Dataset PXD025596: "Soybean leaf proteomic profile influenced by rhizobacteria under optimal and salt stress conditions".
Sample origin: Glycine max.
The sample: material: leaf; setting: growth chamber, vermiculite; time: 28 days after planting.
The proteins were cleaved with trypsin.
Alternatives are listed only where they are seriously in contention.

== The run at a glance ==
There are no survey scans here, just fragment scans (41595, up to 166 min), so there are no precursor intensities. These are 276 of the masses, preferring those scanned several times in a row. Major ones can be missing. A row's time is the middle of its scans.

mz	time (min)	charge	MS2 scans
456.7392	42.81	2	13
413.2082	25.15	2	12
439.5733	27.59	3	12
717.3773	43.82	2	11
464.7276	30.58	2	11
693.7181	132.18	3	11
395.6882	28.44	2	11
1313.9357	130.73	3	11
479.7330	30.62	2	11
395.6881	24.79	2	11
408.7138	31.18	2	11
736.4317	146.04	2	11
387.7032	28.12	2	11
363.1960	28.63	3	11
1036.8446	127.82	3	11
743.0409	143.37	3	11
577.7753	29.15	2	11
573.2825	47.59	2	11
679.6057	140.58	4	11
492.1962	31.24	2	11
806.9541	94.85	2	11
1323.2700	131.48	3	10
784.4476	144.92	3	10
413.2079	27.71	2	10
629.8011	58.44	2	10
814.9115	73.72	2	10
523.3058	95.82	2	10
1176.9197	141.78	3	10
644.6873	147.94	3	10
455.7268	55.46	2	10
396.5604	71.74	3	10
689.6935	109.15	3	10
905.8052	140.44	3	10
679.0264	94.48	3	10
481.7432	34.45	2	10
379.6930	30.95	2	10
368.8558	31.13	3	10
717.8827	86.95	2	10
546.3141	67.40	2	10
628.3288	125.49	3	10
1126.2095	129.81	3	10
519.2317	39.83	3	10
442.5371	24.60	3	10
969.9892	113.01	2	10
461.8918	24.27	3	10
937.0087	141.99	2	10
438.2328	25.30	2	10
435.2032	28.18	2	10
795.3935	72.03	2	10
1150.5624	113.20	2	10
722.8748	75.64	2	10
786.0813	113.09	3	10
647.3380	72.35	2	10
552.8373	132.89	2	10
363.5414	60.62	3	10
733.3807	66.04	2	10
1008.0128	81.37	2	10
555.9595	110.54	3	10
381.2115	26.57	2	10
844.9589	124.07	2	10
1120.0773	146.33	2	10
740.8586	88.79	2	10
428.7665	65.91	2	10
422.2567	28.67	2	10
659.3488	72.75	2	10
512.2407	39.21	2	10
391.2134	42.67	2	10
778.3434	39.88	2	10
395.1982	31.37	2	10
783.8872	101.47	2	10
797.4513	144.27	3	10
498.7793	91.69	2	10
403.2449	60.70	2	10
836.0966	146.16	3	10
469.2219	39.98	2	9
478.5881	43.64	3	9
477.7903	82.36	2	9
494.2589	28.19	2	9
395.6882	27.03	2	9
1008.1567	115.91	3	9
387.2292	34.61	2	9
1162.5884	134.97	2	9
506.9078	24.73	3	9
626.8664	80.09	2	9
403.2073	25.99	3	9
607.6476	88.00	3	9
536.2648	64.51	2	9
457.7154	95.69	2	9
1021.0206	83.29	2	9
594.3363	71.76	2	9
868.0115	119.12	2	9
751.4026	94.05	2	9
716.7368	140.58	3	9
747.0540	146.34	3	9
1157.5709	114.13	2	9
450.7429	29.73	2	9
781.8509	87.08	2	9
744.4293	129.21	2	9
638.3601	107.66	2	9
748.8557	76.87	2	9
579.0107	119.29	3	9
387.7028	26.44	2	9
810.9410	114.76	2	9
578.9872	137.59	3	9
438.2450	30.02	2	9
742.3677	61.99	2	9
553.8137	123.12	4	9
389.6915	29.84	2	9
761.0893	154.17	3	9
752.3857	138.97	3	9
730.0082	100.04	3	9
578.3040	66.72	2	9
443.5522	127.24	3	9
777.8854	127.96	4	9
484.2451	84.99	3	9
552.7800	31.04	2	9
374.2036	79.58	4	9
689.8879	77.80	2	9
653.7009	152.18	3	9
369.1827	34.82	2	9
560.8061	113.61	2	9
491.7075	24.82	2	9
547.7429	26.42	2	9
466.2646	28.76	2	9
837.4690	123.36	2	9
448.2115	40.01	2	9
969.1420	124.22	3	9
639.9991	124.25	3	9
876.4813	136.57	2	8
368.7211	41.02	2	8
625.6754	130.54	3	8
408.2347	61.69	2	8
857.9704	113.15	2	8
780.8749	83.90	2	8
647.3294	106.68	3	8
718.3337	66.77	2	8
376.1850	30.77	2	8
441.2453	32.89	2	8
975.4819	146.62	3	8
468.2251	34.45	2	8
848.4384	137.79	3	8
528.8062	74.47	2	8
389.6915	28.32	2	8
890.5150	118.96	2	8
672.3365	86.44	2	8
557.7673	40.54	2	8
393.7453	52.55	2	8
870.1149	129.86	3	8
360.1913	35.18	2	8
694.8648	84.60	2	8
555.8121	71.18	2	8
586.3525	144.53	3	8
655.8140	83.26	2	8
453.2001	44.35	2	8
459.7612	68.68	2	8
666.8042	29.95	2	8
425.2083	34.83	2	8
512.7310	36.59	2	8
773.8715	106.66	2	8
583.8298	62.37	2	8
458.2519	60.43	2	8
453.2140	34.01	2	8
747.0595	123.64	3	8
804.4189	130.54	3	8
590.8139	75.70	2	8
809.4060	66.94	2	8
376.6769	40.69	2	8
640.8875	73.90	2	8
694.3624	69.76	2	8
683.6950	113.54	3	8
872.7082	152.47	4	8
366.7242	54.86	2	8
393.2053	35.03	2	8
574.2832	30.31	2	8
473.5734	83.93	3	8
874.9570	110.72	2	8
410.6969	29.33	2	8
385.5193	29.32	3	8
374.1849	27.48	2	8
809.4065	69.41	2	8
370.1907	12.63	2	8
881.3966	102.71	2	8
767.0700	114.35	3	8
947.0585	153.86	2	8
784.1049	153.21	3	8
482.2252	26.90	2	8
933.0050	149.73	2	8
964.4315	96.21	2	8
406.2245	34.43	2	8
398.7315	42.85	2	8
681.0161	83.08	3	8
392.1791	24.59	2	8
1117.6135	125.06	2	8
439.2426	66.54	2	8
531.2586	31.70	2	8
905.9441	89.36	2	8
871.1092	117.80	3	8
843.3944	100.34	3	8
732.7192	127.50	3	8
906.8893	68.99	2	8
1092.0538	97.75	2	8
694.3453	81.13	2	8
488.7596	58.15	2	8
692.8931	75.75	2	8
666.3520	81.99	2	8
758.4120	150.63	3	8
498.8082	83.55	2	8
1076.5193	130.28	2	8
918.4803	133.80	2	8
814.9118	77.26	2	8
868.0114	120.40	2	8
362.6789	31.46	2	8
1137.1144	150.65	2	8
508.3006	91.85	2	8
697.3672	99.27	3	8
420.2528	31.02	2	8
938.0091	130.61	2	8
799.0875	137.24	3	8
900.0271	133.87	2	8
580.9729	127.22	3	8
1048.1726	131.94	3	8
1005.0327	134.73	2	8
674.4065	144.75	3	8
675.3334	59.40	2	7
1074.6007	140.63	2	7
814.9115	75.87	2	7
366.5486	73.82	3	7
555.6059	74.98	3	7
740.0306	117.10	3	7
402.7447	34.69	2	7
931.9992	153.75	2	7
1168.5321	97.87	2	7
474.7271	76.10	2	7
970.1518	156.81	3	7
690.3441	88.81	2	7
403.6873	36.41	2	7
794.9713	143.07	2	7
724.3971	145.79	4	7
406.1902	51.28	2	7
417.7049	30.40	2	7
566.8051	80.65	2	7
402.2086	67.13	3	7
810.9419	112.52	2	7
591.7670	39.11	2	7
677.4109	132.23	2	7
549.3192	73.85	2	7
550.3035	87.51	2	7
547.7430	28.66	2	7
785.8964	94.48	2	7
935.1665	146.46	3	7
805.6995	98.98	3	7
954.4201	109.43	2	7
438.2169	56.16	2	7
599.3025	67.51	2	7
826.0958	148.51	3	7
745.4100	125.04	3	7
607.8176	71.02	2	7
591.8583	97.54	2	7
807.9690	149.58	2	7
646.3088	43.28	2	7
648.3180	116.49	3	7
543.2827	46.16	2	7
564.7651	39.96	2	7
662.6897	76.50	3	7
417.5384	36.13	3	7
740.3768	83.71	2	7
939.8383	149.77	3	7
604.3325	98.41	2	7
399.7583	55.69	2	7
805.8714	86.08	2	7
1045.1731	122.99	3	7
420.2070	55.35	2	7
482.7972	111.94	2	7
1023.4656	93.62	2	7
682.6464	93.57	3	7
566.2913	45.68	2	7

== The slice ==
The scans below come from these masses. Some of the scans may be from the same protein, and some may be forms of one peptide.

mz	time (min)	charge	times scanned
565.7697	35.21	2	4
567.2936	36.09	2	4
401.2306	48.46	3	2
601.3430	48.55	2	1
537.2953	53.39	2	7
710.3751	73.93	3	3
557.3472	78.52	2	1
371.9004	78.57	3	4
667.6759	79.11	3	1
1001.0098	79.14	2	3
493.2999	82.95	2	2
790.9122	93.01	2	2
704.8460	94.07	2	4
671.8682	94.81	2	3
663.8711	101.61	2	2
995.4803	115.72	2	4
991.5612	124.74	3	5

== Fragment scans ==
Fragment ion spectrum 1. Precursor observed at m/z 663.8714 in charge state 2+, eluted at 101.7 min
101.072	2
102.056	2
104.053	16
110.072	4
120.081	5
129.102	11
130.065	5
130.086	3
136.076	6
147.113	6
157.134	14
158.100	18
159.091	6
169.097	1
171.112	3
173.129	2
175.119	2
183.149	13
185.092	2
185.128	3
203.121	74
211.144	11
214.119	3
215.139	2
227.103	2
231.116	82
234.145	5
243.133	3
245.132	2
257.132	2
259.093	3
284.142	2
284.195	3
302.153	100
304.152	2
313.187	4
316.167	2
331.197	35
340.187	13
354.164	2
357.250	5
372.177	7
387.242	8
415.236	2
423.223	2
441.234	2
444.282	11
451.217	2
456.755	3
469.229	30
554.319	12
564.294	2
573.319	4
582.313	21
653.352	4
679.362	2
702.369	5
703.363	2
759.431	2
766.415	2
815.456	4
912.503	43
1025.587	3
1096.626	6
Candidate sequences:
1) MVAIPLEELPSK: 99%
Protein: Extracellular Ca2+ sensing receptor (cas, B0FPA3)
Fragment ions: 147.113 y1, 234.145 y2, 331.197 y3, 444.282 y4, 573.319 y5, 702.369 y6, 815.456 y7, 912.503 y8, 456.755 y8++, 1025.587 y9, 1096.626 y10, 231.116 b2, 302.153 b3, 415.236 b4, 129.102 y1-H2O, 130.086 y1-NH3, 313.187 y3-H2O, 284.142 b3-H2O, 203.121 a2, 387.242 a4, 157.134 AI-CO internal, 171.112 VA internal, 183.149 IP-CO internal, 185.092 PS internal, 185.128 AI internal, 211.144 IP internal, 215.139 LE-CO internal, 243.133 LE internal, 259.093 EE internal, 284.195 VAI internal, 340.187 PLE internal, 354.164 LEE-H2O internal, 372.177 LEE internal, 469.229 PLEE internal, 582.313 PLEEL internal, 679.362 PLEELP internal, 102.056 immonium E, 104.053 immonium M

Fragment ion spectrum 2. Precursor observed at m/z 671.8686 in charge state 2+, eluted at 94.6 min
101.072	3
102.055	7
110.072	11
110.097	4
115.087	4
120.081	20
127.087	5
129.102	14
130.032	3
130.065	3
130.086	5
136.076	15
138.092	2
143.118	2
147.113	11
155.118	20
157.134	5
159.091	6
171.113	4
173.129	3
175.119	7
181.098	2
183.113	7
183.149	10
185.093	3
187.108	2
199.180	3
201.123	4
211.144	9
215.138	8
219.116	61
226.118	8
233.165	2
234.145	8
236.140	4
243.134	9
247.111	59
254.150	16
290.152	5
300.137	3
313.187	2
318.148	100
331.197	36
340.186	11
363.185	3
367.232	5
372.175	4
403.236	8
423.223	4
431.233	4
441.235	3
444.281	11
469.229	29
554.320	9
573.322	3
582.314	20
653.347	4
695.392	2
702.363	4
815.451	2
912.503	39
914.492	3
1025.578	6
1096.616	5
Compared with scan 1, this peptide measures about 15.99 Da heavier. Recurring here: that scan's y3, y4, y5, y6, y7, y8, y9 and y10. Moved by the same mass: that scan's b2 to 247.111, b3 to 318.148, b4 to 431.233.
Candidate sequences:
1) M[Oxidation]VAIPLEELPSK: 99%
Protein: Extracellular Ca2+ sensing receptor (cas, B0FPA3)
Fragment ions: 147.113 y1, 234.145 y2, 331.197 y3, 444.281 y4, 573.322 y5, 702.363 y6, 815.451 y7, 912.503 y8, 1025.578 y9, 1096.616 y10, 247.111 b2, 318.148 b3, 431.233 b4, 129.102 y1-H2O, 130.086 y1-NH3, 313.187 y3-H2O, 183.113 b2-CH4SO, 254.150 b3-CH4SO, 300.137 b3-H2O, 367.232 b4-CH4SO, 219.116 a2, 290.152 a3, 403.236 a4, 143.118 VA-CO internal, 171.113 VA internal, 183.149 IP-CO internal, 185.093 PS internal, 211.144 IP internal, 215.138 LE-CO internal, 243.134 LE internal, 340.186 PLE internal, 372.175 LEE internal, 469.229 PLEE internal, 582.314 PLEEL internal, 102.055 immonium E

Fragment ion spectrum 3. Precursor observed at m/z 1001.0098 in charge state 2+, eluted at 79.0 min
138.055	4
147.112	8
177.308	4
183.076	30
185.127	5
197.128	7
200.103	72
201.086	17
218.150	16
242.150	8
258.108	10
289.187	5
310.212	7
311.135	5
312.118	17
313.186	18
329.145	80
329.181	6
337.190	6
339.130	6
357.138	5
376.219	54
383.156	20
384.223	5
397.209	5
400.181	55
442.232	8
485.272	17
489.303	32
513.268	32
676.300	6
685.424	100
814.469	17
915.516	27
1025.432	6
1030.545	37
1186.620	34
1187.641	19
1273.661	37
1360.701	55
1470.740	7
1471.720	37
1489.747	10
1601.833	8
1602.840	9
Candidate sequences:
1) AQEALQSSGVDTEPVISAAK: 99%
Protein: Extracellular Ca2+ sensing receptor (cas, B0FPA3)
Fragment ions: 147.112 y1, 218.150 y2, 289.187 y3, 376.219 y4, 489.303 y5, 685.424 y7, 814.469 y8, 915.516 y9, 1030.545 y10, 1186.620 y12, 1273.661 y13, 1360.701 y14, 1601.833 y16, 200.103 b2, 329.145 b3, 400.181 b4, 513.268 b5, 1470.740 y15-H2O, 1471.720 y15-NH3, 183.076 b2-NH3, 311.135 b3-H2O, 312.118 b3-NH3, 383.156 b4-NH3, 485.272 a5, 185.127 AL internal, 197.128 PV internal, 201.086 EA internal, 242.150 LQ internal, 258.108 QE internal, 310.212 PVI internal, 313.186 ALQ internal, 329.181 LQS internal, 442.232 QEAL internal, 1602.840 y16 13C

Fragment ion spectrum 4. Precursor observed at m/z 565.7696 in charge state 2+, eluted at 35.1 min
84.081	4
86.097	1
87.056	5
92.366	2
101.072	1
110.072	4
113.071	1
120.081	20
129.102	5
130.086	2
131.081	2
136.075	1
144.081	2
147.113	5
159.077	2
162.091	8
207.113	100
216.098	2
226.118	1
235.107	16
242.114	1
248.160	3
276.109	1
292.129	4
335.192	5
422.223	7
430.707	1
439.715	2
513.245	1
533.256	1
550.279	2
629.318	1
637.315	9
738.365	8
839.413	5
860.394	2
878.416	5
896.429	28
Candidate sequences:
1) SFGTTSQSSTK: 99%
Protein: Extracellular Ca2+ sensing receptor (cas, B0FPA3)
Fragment ions: 147.113 y1, 248.160 y2, 335.192 y3, 422.223 y4, 550.279 y5, 637.315 y6, 738.365 y7, 839.413 y8, 896.429 y9, 235.107 b2, 292.129 b3, 129.102 y1-H2O, 130.086 y1-NH3, 533.256 y5-NH3, 878.416 y9-H2O, 439.715 y9-H2O++, 513.245 y10-H2O++, 207.113 a2, 131.081 GT-CO internal, 159.077 GT internal, 216.098 SQ internal, 84.081 immonium K-NH3, 101.072 immonium Q, 120.081 immonium F

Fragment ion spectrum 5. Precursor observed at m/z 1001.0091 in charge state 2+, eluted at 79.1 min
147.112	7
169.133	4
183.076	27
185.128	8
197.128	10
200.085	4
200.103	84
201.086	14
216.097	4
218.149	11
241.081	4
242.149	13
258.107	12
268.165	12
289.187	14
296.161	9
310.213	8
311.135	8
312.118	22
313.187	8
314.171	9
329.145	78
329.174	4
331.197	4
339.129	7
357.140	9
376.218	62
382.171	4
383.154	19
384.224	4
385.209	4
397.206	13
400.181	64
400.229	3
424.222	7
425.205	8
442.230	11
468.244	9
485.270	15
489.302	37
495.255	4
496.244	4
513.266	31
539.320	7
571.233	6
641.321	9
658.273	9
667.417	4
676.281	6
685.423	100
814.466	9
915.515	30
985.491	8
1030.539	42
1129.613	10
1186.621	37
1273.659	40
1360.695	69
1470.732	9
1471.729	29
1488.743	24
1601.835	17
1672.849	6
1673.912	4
Same precursor as scan 3 and at about the same time. Recurring here: scan 3's y7, y8, y9, y10, y12, y13, y14 and y16.
Candidate sequences:
1) AQEALQSSGVDTEPVISAAK: 99%
Protein: Extracellular Ca2+ sensing receptor (cas, B0FPA3)
Fragment ions: 147.112 y1, 218.149 y2, 289.187 y3, 376.218 y4, 489.302 y5, 685.423 y7, 814.466 y8, 915.515 y9, 1030.539 y10, 1129.613 y11, 1186.621 y12, 1273.659 y13, 1360.695 y14, 1488.743 y15, 1601.835 y16, 200.103 b2, 329.145 b3, 400.181 b4, 513.266 b5, 641.321 b6, 667.417 y7-H2O, 1470.732 y15-H2O, 1471.729 y15-NH3, 183.076 b2-NH3, 311.135 b3-H2O, 312.118 b3-NH3, 382.171 b4-H2O, 383.154 b4-NH3, 495.255 b5-H2O, 496.244 b5-NH3, 485.270 a5, 169.133 PV-CO internal, 185.128 AL internal, 197.128 PV internal, 201.086 EA internal, 216.097 QS internal, 242.149 LQ internal, 258.107 QE internal, 296.161 EAL-H2O internal, 310.213 PVI internal, 313.187 ALQ internal, 314.171 EAL internal, 442.230 QEAL internal, 539.320 PVISAA internal

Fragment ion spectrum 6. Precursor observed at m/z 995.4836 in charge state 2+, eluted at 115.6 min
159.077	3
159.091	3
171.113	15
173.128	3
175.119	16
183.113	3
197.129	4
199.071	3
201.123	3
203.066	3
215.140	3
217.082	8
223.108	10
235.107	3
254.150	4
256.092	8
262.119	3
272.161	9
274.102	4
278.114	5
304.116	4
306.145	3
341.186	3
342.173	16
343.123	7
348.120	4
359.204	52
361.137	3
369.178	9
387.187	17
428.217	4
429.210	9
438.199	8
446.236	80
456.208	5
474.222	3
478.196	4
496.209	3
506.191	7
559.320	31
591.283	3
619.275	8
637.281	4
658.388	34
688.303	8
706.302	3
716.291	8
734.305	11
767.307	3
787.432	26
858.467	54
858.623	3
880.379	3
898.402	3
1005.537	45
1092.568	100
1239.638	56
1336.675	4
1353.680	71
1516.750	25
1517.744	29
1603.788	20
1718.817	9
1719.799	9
Candidate sequences:
1) LGTDSYNFSFAEVLSPSR: 99%
Protein: Extracellular Ca2+ sensing receptor (cas, B0FPA3)
Fragment ions: 175.119 y1, 359.204 y3, 446.236 y4, 559.320 y5, 658.388 y6, 787.432 y7, 858.467 y8, 1005.537 y9, 1092.568 y10, 1239.638 y11, 1353.680 y12, 1516.750 y13, 1603.788 y14, 1718.817 y15, 171.113 b2, 272.161 b3, 387.187 b4, 474.222 b5, 637.281 b6, 898.402 b8, 342.173 y3-NH3, 429.210 y4-NH3, 254.150 b3-H2O, 369.178 b4-H2O, 456.208 b5-H2O, 619.275 b6-H2O, 734.305 b7-NH3, 880.379 b8-H2O, 159.077 GT internal, 173.128 LS-CO internal, 183.113 LS-H2O internal, 199.071 TD-H2O internal, 201.123 LS internal, 203.066 DS internal, 217.082 TD internal, 235.107 FS internal, 256.092 GTD-H2O internal, 262.119 NF internal, 274.102 GTD internal, 278.114 YN internal, 304.116 TDS internal, 306.145 SFA internal, 361.137 GTDS internal, 1517.744 y13 13C

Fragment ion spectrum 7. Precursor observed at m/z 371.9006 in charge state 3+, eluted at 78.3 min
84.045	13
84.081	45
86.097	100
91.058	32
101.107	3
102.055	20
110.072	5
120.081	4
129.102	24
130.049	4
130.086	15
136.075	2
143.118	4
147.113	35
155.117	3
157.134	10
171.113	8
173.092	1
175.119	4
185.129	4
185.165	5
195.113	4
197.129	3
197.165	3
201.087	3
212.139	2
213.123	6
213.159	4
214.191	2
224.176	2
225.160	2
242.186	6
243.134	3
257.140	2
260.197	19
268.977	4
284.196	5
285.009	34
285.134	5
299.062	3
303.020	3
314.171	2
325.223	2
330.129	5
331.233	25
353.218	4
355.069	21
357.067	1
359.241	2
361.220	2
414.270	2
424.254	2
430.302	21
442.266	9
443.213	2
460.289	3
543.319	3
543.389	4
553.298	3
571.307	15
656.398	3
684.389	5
Candidate sequences:
1) KLEAEIVALK: 99%
Protein: Extracellular Ca2+ sensing receptor (cas, B0FPA3)
Fragment ions: 147.113 y1, 260.197 y2, 331.233 y3, 430.302 y4, 543.389 y5, 242.186 b2, 442.266 b4, 571.307 b5, 684.389 b6, 129.102 y1-H2O, 130.086 y1-NH3, 224.176 b2-H2O, 225.160 b2-NH3, 353.218 b3-H2O, 424.254 b4-H2O, 213.123 b4-NH3++, 553.298 b5-H2O, 101.107 a1, 214.191 a2, 414.270 a4, 656.398 a6, 143.118 VA-CO internal, 157.134 AL-CO internal, 171.113 VA internal, 173.092 EA-CO internal, 185.129 AL internal, 185.165 IV-CO internal, 201.087 EA internal, 213.159 IV internal, 243.134 LE internal, 284.196 IVA internal, 314.171 LEA internal, 330.129 EAE internal, 443.213 LEAE internal, 84.045 immonium E-H2O, 84.081 immonium K-NH3, 86.097 immonium L/I, 102.055 immonium E

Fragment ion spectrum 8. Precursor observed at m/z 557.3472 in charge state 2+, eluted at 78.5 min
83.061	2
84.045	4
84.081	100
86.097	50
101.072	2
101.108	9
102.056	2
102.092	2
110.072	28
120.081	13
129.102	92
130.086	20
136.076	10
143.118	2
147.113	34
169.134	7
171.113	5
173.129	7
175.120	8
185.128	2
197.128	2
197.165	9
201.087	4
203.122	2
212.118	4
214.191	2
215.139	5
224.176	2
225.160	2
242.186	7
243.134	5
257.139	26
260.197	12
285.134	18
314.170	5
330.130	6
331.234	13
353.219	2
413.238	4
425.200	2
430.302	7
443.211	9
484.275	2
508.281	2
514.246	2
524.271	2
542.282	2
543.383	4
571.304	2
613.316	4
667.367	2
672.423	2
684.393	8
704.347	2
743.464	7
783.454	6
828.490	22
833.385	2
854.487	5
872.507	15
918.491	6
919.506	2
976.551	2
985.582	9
The same neutral mass as scan 7, at another charge and at about the same time. The peaks in common include that scan's b2, b5, b6, y1, y2, y3, y4 and y5.
Candidate sequences:
1) KLEAEIVALK: 99%
Protein: Extracellular Ca2+ sensing receptor (cas, B0FPA3)
Fragment ions: 147.113 y1, 260.197 y2, 331.234 y3, 430.302 y4, 543.383 y5, 672.423 y6, 743.464 y7, 872.507 y8, 985.582 y9, 242.186 b2, 571.304 b5, 684.393 b6, 783.454 b7, 854.487 b8, 129.102 y1-H2O, 130.086 y1-NH3, 224.176 b2-H2O, 225.160 b2-NH3, 353.219 b3-H2O, 667.367 b6-NH3, 101.108 a1, 214.191 a2, 314.170 LEA internal, 330.130 EAE internal, 413.238 AEIV internal, 443.211 LEAE internal, 84.045 immonium E-H2O, 84.081 immonium K-NH3, 86.097 immonium L/I, 102.056 immonium E

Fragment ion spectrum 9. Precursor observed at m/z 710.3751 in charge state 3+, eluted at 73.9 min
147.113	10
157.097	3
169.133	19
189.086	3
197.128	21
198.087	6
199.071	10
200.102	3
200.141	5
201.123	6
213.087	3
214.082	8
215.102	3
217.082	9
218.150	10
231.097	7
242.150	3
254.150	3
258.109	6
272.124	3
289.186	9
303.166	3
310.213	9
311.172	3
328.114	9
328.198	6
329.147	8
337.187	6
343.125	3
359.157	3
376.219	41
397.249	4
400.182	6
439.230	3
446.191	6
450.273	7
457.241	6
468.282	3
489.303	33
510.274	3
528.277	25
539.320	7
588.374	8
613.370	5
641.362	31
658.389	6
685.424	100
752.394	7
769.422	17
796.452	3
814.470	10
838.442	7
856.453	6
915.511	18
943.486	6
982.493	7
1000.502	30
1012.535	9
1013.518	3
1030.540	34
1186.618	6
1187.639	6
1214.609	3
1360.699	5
Relative to scan 3, this peptide measures about 128.10 Da heavier. Recurring here: scan 3's y4, y5, y7, y8, y9, y10, y12 and y14. Shifted by that mass: that scan's b2 to 328.198 (b3 here), b3 to 457.241 (b4 here), b4 to 528.277 (b5 here), b5 to 641.362 (b6 here).
Candidate sequences:
1) KAQEALQSSGVDTEPVISAAK: 99%
Protein: Extracellular Ca2+ sensing receptor (cas, B0FPA3)
Fragment ions: 147.113 y1, 218.150 y2, 289.186 y3, 376.219 y4, 489.303 y5, 588.374 y6, 685.424 y7, 814.470 y8, 915.511 y9, 1030.540 y10, 1186.618 y12, 1360.699 y14, 200.141 b2, 328.198 b3, 457.241 b4, 528.277 b5, 641.362 b6, 769.422 b7, 856.453 b8, 943.486 b9, 1000.502 b10, 1214.609 b12, 201.123 y2-NH3, 796.452 y8-H2O, 1012.535 y10-H2O, 1013.518 y10-NH3, 311.172 b3-NH3, 439.230 b4-H2O, 752.394 b7-NH3, 838.442 b8-H2O, 982.493 b10-H2O, 613.370 a6, 157.097 GV internal, 169.133 PV-CO internal, 189.086 DT-CO internal, 197.128 PV internal, 199.071 DT-H2O internal, 200.102 AQ internal, 213.087 TE-H2O internal, 215.102 VD internal, 217.082 DT internal, 231.097 TE internal, 242.150 LQ internal, 258.109 QE internal, 272.124 GVD internal, 310.213 PVI internal, 329.147 AQE internal, 359.157 SGVD internal, 400.182 AQEA internal, 468.282 PVISA internal, 539.320 PVISAA internal

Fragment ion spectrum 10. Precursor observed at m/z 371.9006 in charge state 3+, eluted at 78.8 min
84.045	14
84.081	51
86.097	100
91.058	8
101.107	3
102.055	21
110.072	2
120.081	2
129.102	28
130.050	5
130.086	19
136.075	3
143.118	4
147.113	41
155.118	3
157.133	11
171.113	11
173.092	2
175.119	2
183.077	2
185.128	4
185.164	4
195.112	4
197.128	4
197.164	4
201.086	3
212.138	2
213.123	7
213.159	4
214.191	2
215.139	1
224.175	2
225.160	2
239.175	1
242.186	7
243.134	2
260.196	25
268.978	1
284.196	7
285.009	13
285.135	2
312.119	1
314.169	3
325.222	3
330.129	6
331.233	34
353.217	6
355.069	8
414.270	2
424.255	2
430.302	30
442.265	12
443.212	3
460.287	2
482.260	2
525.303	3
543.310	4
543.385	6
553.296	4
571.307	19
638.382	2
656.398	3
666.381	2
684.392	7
The same precursor as scan 7 and at about the same time. Shared peaks include that scan's b4, b5, b6, y1, y2, y3, y4 and y5.
Candidate sequences:
1) KLEAEIVALK: 99%
Protein: Extracellular Ca2+ sensing receptor (cas, B0FPA3)
Fragment ions: 147.113 y1, 260.196 y2, 331.233 y3, 430.302 y4, 543.385 y5, 242.186 b2, 442.265 b4, 571.307 b5, 684.392 b6, 129.102 y1-H2O, 130.086 y1-NH3, 224.175 b2-H2O, 225.160 b2-NH3, 353.217 b3-H2O, 424.255 b4-H2O, 213.123 b4-NH3++, 553.296 b5-H2O, 666.381 b6-H2O, 101.107 a1, 214.191 a2, 414.270 a4, 543.310 a5, 656.398 a6, 143.118 VA-CO internal, 157.133 AL-CO internal, 171.113 VA internal, 173.092 EA-CO internal, 183.077 EA-H2O internal, 185.128 AL internal, 185.164 IV-CO internal, 201.086 EA internal, 213.159 IV internal, 215.139 LE-CO internal, 243.134 LE internal, 284.196 IVA internal, 312.119 EAE-H2O internal, 314.169 LEA internal, 330.129 EAE internal, 443.212 LEAE internal, 84.045 immonium E-H2O, 84.081 immonium K-NH3, 86.097 immonium L/I, 102.055 immonium E

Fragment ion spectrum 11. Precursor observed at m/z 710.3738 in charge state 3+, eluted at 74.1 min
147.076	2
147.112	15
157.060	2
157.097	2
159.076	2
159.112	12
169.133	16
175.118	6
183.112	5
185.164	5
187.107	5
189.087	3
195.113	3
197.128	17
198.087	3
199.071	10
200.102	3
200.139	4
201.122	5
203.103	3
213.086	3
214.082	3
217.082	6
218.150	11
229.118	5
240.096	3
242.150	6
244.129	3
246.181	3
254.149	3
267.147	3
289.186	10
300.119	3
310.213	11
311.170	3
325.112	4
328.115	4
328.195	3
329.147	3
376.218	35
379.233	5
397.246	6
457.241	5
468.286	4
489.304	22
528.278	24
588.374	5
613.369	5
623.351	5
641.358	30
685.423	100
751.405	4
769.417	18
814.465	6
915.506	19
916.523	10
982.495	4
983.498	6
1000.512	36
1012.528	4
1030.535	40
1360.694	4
Same precursor as scan 9 and at about the same time. Recurring here: scan 9's y4, y5, y6, y7, y8, y9, y10 and y14.
Candidate sequences:
1) KAQEALQSSGVDTEPVISAAK: 99%
Protein: Extracellular Ca2+ sensing receptor (cas, B0FPA3)
Fragment ions: 147.112 y1, 218.150 y2, 289.186 y3, 376.218 y4, 489.304 y5, 588.374 y6, 685.423 y7, 814.465 y8, 915.506 y9, 1030.535 y10, 1360.694 y14, 200.139 b2, 328.195 b3, 457.241 b4, 528.278 b5, 641.358 b6, 769.417 b7, 1000.512 b10, 201.122 y2-NH3, 1012.528 y10-H2O, 183.112 b2-NH3, 311.170 b3-NH3, 623.351 b6-H2O, 751.405 b7-H2O, 982.495 b10-H2O, 613.369 a6, 157.097 GV internal, 159.076 SA internal, 169.133 PV-CO internal, 189.087 DT-CO internal, 197.128 PV internal, 199.071 DT-H2O internal, 200.102 AQ internal, 217.082 DT internal, 242.150 LQ internal, 244.129 SGV internal, 310.213 PVI internal, 329.147 AQE internal, 397.246 PVIS internal

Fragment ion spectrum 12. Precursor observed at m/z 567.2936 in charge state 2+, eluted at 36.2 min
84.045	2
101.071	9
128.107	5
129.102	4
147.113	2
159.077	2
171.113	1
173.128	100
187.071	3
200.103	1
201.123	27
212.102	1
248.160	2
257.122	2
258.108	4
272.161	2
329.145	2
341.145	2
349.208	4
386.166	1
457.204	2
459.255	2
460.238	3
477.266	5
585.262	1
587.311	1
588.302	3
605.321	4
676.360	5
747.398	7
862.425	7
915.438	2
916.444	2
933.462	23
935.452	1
Candidate sequences:
1) TVADAAQQTTK: 99%
Protein: Extracellular Ca2+ sensing receptor (cas, B0FPA3)
Fragment ions: 147.113 y1, 248.160 y2, 349.208 y3, 477.266 y4, 605.321 y5, 676.360 y6, 747.398 y7, 862.425 y8, 933.462 y9, 201.123 b2, 272.161 b3, 129.102 y1-H2O, 459.255 y4-H2O, 460.238 y4-NH3, 587.311 y5-H2O, 588.302 y5-NH3, 916.444 y9-NH3, 173.128 a2, 159.077 AD-CO internal, 171.113 VA internal, 187.071 AD internal, 200.103 AQ internal, 257.122 QQ internal, 258.108 ADA internal, 329.145 ADAA internal, 386.166 DAAQ internal, 84.045 immonium Q-NH3, 101.071 immonium Q

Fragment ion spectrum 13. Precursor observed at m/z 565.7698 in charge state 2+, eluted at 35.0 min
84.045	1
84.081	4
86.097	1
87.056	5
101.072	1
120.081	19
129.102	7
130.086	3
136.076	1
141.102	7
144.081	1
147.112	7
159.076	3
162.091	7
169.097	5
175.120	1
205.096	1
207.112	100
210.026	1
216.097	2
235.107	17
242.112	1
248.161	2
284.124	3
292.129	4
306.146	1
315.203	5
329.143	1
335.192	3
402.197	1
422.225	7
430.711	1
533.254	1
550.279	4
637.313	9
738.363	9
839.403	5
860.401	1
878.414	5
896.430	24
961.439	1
The same precursor as scan 4 and at about the same time. Shared peaks include scan 4's y2, y3, y4, y5, y6, y7, y8 and y9.
Candidate sequences:
1) SFGTTSQSSTK: 99%
Protein: Extracellular Ca2+ sensing receptor (cas, B0FPA3)
Fragment ions: 147.112 y1, 248.161 y2, 335.192 y3, 422.225 y4, 550.279 y5, 637.313 y6, 738.363 y7, 839.403 y8, 896.430 y9, 235.107 b2, 292.129 b3, 129.102 y1-H2O, 130.086 y1-NH3, 533.254 y5-NH3, 878.414 y9-H2O, 207.112 a2, 159.076 GT internal, 205.096 FG internal, 216.097 SQ internal, 306.146 FGT internal, 84.045 immonium Q-NH3, 84.081 immonium K-NH3, 101.072 immonium Q, 120.081 immonium F

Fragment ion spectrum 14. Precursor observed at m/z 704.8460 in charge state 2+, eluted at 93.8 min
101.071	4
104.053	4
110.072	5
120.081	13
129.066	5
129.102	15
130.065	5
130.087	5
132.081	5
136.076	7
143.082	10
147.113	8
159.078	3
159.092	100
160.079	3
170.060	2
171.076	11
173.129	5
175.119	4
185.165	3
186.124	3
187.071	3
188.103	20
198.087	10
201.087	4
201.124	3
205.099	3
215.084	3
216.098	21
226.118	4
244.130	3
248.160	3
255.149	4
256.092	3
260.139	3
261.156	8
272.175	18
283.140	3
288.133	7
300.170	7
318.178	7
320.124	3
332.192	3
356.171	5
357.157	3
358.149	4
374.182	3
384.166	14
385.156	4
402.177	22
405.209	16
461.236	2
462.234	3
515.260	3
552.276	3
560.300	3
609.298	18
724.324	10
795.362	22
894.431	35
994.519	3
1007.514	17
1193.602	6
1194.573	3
Candidate sequences:
1) NTWIVADGFSGNK: 99%
Protein: Extracellular Ca2+ sensing receptor (cas, B0FPA3)
Fragment ions: 147.113 y1, 261.156 y2, 318.178 y3, 405.209 y4, 552.276 y5, 609.298 y6, 724.324 y7, 795.362 y8, 894.431 y9, 1007.514 y10, 1193.602 y11, 216.098 b2, 402.177 b3, 515.260 b4, 129.102 y1-H2O, 130.087 y1-NH3, 244.130 y2-NH3, 198.087 b2-H2O, 384.166 b3-H2O, 188.103 a2, 374.182 a3, 159.078 AD-CO internal, 187.071 AD internal, 205.099 GF internal, 260.139 TW-CO internal, 272.175 WI-CO internal, 288.133 TW internal, 300.170 WI internal, 320.124 DGF internal, 120.081 immonium F, 159.092 immonium W

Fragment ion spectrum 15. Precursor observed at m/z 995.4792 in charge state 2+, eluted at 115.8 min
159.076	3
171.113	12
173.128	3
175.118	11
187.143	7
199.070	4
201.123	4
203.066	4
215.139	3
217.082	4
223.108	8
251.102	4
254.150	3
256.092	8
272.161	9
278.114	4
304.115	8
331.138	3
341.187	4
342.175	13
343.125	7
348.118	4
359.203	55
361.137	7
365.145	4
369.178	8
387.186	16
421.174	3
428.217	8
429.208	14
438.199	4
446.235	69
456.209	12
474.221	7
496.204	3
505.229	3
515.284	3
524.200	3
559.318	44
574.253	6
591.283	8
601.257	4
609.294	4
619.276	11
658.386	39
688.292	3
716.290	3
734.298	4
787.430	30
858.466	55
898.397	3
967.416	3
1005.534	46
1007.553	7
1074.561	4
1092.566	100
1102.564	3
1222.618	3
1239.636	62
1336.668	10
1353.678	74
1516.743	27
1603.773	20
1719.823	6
The same precursor as scan 6 and at about the same time. Recurring here: that scan's y7, y8, y9, y10, y11, y12, y13 and y14.
Candidate sequences:
1) LGTDSYNFSFAEVLSPSR: 99%
Protein: Extracellular Ca2+ sensing receptor (cas, B0FPA3)
Fragment ions: 175.118 y1, 359.203 y3, 446.235 y4, 559.318 y5, 658.386 y6, 787.430 y7, 858.466 y8, 1005.534 y9, 1092.566 y10, 1239.636 y11, 1353.678 y12, 1516.743 y13, 1603.773 y14, 171.113 b2, 272.161 b3, 387.186 b4, 474.221 b5, 898.397 b8, 342.175 y3-NH3, 429.208 y4-NH3, 1074.561 y10-H2O, 1222.618 y11-NH3, 254.150 b3-H2O, 369.178 b4-H2O, 456.209 b5-H2O, 619.276 b6-H2O, 734.298 b7-NH3, 967.416 b9-H2O, 159.076 GT internal, 173.128 LS-CO internal, 199.070 TD-H2O internal, 201.123 LS internal, 203.066 DS internal, 217.082 TD internal, 223.108 SY-CO internal, 251.102 SY internal, 278.114 YN internal, 304.115 TDS internal, 361.137 GTDS internal, 365.145 SYN internal

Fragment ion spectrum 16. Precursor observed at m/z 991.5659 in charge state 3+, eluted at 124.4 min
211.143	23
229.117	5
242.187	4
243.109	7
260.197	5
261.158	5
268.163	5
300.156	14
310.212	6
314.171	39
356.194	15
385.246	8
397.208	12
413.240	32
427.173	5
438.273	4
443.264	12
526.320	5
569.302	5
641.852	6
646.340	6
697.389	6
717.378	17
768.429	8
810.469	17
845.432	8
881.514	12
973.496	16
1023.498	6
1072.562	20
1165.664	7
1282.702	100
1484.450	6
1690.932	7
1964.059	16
Candidate sequences:
1) IAEVIGNALKPGIETALPIVQQAGEEALK: 90%
Protein: Extracellular Ca2+ sensing receptor (cas, B0FPA3)
Fragment ions: 260.197 y2, 646.340 y6, 717.378 y7, 845.432 y8, 973.496 y9, 1072.562 y10, 1282.702 y12, 641.852 y12++, 1964.059 y19, 314.171 b3, 413.240 b4, 526.320 b5, 697.389 b7, 768.429 b8, 881.514 b9, 242.187 y2-H2O, 385.246 a4, 211.143 LP internal, 229.117 EV internal, 243.109 GNA internal, 268.163 PGI internal, 300.156 AEV internal, 310.212 PIV internal, 356.194 VQQ internal, 397.208 PGIE internal, 438.273 PIVQ internal

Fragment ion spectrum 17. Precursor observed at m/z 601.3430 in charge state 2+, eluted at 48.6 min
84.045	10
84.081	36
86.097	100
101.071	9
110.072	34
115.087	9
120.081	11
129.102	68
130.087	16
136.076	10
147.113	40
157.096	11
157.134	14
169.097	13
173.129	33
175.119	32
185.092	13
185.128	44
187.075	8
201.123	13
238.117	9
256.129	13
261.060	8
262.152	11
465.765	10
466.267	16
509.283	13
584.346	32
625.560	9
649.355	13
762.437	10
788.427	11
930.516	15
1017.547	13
Candidate sequences:
1) IASPAISEASKK: 90%
Protein: Extracellular Ca2+ sensing receptor (cas, B0FPA3)
Fragment ions: 147.113 y1, 649.355 y6, 762.437 y7, 930.516 y9, 465.765 y9++, 1017.547 y10, 509.283 y10++, 185.128 b2, 129.102 y1-H2O, 130.087 y1-NH3, 157.134 a2, 157.096 SP-CO internal, 169.097 PA internal, 173.129 IS-CO internal, 185.092 SP internal, 201.123 IS internal, 238.117 ASP-H2O internal, 256.129 ASP internal, 84.045 immonium E-H2O, 84.081 immonium K-NH3, 86.097 immonium L/I

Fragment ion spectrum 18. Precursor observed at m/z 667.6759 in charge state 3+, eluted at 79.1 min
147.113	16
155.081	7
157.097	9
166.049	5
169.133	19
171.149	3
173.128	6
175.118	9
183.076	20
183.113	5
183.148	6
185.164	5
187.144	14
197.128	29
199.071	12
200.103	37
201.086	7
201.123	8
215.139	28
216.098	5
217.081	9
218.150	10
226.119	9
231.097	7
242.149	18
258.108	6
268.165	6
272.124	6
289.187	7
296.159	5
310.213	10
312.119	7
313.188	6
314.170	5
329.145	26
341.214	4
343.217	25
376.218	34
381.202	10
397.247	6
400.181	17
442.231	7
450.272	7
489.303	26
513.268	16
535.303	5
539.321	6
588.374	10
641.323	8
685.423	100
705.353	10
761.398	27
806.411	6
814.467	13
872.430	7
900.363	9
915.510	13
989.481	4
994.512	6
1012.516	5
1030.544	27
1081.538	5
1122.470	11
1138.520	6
The same neutral mass as scan 3, at another charge and at about the same time. The peaks in common include that scan's y2, y3, y4, y5, y7, y8, y9 and y10.
Candidate sequences:
1) AQEALQSSGVDTEPVISAAK: 99%
Protein: Extracellular Ca2+ sensing receptor (cas, B0FPA3)
Fragment ions: 147.113 y1, 218.150 y2, 289.187 y3, 376.218 y4, 489.303 y5, 588.374 y6, 685.423 y7, 343.217 y7++, 814.467 y8, 915.510 y9, 1030.544 y10, 200.103 b2, 329.145 b3, 400.181 b4, 513.268 b5, 641.323 b6, 201.123 y2-NH3, 183.076 b2-NH3, 312.119 b3-NH3, 157.097 GV internal, 169.133 PV-CO internal, 197.128 PV internal, 199.071 DT-H2O internal, 201.086 EA internal, 216.098 QS internal, 217.081 DT internal, 231.097 TE internal, 242.149 LQ internal, 258.108 QE internal, 272.124 GVD internal, 296.159 EAL-H2O internal, 310.213 PVI internal, 313.188 ALQ internal, 314.170 EAL internal, 397.247 PVIS internal, 442.231 QEAL internal, 539.321 PVISAA internal

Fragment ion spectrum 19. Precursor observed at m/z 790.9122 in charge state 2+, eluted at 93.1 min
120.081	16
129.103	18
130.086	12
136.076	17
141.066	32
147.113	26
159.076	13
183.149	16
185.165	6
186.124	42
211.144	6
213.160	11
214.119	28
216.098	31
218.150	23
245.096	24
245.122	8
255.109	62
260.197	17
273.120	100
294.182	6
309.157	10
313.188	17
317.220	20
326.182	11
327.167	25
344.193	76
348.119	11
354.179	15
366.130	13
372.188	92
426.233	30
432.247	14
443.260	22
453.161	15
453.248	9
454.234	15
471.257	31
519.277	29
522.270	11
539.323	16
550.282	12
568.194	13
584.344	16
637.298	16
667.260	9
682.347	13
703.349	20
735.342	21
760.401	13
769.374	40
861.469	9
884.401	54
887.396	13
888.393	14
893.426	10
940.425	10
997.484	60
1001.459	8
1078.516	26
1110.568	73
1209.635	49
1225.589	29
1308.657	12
Candidate sequences:
1) GTNVVILDSYSDVAK: 99%
Protein: Extracellular Ca2+ sensing receptor (cas, B0FPA3)
Fragment ions: 147.113 y1, 218.150 y2, 317.220 y3, 432.247 y4, 519.277 y5, 682.347 y6, 769.374 y7, 884.401 y8, 997.484 y9, 1110.568 y10, 1209.635 y11, 159.076 b2, 273.120 b3, 372.188 b4, 471.257 b5, 584.344 b6, 129.103 y1-H2O, 130.086 y1-NH3, 141.066 b2-H2O, 255.109 b3-H2O, 354.179 b4-H2O, 453.248 b5-H2O, 454.234 b5-NH3, 245.122 a3, 344.193 a4, 443.260 a5, 185.165 VI-CO internal, 186.124 NV-CO internal, 213.160 VI internal, 214.119 NV internal, 216.098 TN internal, 313.188 NVV internal, 348.119 DSY-H2O internal, 366.130 DSY internal, 453.161 DSYS internal, 136.076 immonium Y

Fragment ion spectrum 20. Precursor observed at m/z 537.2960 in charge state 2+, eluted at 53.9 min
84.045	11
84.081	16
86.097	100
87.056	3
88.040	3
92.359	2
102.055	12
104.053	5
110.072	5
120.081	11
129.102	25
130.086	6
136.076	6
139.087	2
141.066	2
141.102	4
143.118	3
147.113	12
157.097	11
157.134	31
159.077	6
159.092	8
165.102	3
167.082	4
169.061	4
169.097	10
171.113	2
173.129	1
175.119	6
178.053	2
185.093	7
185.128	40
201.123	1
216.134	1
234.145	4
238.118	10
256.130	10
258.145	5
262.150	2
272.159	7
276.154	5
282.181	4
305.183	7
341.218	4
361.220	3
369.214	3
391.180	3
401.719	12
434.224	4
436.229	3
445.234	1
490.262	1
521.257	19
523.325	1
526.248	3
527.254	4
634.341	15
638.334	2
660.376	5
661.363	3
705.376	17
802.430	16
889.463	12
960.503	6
Compared with scan 17, this peptide measures about 128.09 Da lighter. Recurring here: that scan's b2 and y1. Shifted by that mass, divided by the ion's charge: that scan's y6 to 521.257 (y5 here), y7 to 634.341 (y6 here), y9 to 802.430 (y8 here), y9++ to 401.719 (y8++ here), y10 to 889.463 (y9 here).
Candidate sequences:
1) IASPAISEASK: 99%
Protein: Extracellular Ca2+ sensing receptor (cas, B0FPA3)
Fragment ions: 147.113 y1, 234.145 y2, 305.183 y3, 434.224 y4, 521.257 y5, 634.341 y6, 705.376 y7, 802.430 y8, 401.719 y8++, 889.463 y9, 445.234 y9++, 960.503 y10, 185.128 b2, 272.159 b3, 369.214 b4, 129.102 y1-H2O, 130.086 y1-NH3, 216.134 y2-H2O, 436.229 y9-H2O++, 157.134 a2, 341.218 a4, 141.066 AS-H2O internal, 141.102 PA-CO internal, 157.097 SP-CO internal, 159.077 AS internal, 167.082 SP-H2O internal, 169.097 PA internal, 173.129 IS-CO internal, 185.093 SP internal, 201.123 IS internal, 238.118 ASP-H2O internal, 256.130 ASP internal, 282.181 PAI internal, 84.045 immonium E-H2O, 84.081 immonium K-NH3, 86.097 immonium L/I, 102.055 immonium E

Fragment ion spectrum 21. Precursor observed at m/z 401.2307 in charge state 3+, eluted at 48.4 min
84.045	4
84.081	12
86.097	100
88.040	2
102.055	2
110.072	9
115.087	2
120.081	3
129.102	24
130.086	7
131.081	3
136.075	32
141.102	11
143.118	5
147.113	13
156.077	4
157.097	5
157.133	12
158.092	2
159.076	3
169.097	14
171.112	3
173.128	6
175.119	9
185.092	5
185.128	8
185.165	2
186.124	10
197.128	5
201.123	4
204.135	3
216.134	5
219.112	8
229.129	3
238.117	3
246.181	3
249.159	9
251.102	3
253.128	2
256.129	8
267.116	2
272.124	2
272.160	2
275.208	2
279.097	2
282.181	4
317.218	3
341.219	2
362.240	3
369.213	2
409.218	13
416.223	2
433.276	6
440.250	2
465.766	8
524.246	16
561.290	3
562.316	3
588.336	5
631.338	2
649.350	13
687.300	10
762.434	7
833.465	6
The same neutral mass as scan 17, in a different charge state and at about the same time. Shared peaks include scan 17's b2, y1, y6, y7 and y9++.
Candidate sequences:
1) IASPAISEASKK: 99%
Protein: Extracellular Ca2+ sensing receptor (cas, B0FPA3)
Fragment ions: 147.113 y1, 275.208 y2, 362.240 y3, 433.276 y4, 562.316 y5, 649.350 y6, 762.434 y7, 833.465 y8, 465.766 y9++, 185.128 b2, 272.160 b3, 369.213 b4, 440.250 b5, 129.102 y1-H2O, 130.086 y1-NH3, 631.338 y6-H2O, 157.133 a2, 341.219 a4, 131.081 AS-CO internal, 141.102 PA-CO internal, 157.097 SP-CO internal, 159.076 AS internal, 169.097 PA internal, 173.128 IS-CO internal, 185.092 SP internal, 201.123 IS internal, 216.134 SK internal, 238.117 ASP-H2O internal, 256.129 ASP internal, 282.181 PAI internal, 84.045 immonium E-H2O, 84.081 immonium K-NH3, 86.097 immonium L/I, 102.055 immonium E

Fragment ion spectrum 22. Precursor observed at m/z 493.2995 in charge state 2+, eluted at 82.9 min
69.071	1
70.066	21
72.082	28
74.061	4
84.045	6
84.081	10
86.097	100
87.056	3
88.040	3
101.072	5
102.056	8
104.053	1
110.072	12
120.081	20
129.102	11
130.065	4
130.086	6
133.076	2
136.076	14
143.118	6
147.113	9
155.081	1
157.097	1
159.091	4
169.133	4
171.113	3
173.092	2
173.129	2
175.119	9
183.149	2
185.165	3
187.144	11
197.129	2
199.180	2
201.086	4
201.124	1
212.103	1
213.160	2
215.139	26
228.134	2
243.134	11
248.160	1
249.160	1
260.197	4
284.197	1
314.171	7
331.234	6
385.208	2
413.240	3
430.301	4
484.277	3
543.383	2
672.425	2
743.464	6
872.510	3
Relative to scan 8, this peptide measures about 128.10 Da lighter. Recurring here: scan 8's y1, y2, y3, y4, y5, y6, y7 and y8.
Candidate sequences:
1) LEAEIVALK: 99%
Protein: Extracellular Ca2+ sensing receptor (cas, B0FPA3)
Fragment ions: 147.113 y1, 260.197 y2, 331.234 y3, 430.301 y4, 543.383 y5, 672.425 y6, 743.464 y7, 872.510 y8, 243.134 b2, 314.171 b3, 129.102 y1-H2O, 130.086 y1-NH3, 215.139 a2, 143.118 VA-CO internal, 171.113 VA internal, 173.092 EA-CO internal, 185.165 IV-CO internal, 201.086 EA internal, 213.160 IV internal, 284.197 IVA internal, 413.240 AEIV internal, 72.082 immonium V, 84.045 immonium E-H2O, 84.081 immonium K-NH3, 86.097 immonium L/I, 102.056 immonium E

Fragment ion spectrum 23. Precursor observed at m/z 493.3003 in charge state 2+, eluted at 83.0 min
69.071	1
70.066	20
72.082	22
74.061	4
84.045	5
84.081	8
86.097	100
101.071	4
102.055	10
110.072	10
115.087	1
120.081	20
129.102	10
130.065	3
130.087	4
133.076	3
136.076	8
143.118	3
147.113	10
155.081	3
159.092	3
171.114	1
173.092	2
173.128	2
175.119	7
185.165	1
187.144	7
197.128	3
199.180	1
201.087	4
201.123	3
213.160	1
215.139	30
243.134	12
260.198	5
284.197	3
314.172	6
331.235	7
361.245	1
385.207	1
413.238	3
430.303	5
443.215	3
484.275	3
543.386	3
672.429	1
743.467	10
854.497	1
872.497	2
Same precursor as scan 22 and at about the same time. Shared peaks include that scan's b3, y1, y2, y3, y4, y5, y6 and y7.
Candidate sequences:
1) LEAEIVALK: 99%
Protein: Extracellular Ca2+ sensing receptor (cas, B0FPA3)
Fragment ions: 147.113 y1, 260.198 y2, 331.235 y3, 430.303 y4, 543.386 y5, 672.429 y6, 743.467 y7, 243.134 b2, 314.172 b3, 443.215 b4, 129.102 y1-H2O, 130.087 y1-NH3, 854.497 y8-H2O, 215.139 a2, 143.118 VA-CO internal, 171.114 VA internal, 173.092 EA-CO internal, 185.165 IV-CO internal, 201.087 EA internal, 213.160 IV internal, 284.197 IVA internal, 413.238 AEIV internal, 72.082 immonium V, 84.045 immonium E-H2O, 84.081 immonium K-NH3, 86.097 immonium L/I, 102.055 immonium E

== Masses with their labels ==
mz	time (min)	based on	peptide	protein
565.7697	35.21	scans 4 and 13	SFGTTSQSSTK	cas
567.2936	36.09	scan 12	TVADAAQQTTK	cas
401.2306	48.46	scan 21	IASPAISEASKK	cas
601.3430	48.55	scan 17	IASPAISEASKK	cas
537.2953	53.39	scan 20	IASPAISEASK	cas
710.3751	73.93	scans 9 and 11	KAQEALQSSGVDTEPVISAAK	cas
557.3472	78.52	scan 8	KLEAEIVALK	cas
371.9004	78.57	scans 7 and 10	KLEAEIVALK	cas
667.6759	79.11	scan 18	AQEALQSSGVDTEPVISAAK	cas
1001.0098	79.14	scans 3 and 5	AQEALQSSGVDTEPVISAAK	cas
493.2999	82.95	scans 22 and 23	LEAEIVALK	cas
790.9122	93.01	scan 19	GTNVVILDSYSDVAK	cas
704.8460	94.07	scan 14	NTWIVADGFSGNK	cas
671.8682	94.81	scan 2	M[Oxidation]VAIPLEELPSK	cas
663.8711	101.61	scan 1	MVAIPLEELPSK	cas
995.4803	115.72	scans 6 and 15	LGTDSYNFSFAEVLSPSR	cas
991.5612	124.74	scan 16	IAEVIGNALKPGIETALPIVQQAGEEALK	cas

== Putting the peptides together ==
- Scans 1, 2, 3, 4, 5, 6, 7, 8, 9, 10, 11, 12, 13, 14, 15, 16, 17, 18, 19, 20, 21, 22 and 23: 13 peptides of Extracellular Ca2+ sensing receptor (cas, B0FPA3). These scans cover residues 103-174, 271-282, 292-301, 311-325, 338-350, 357-374 and 382-392 of its 398 residues.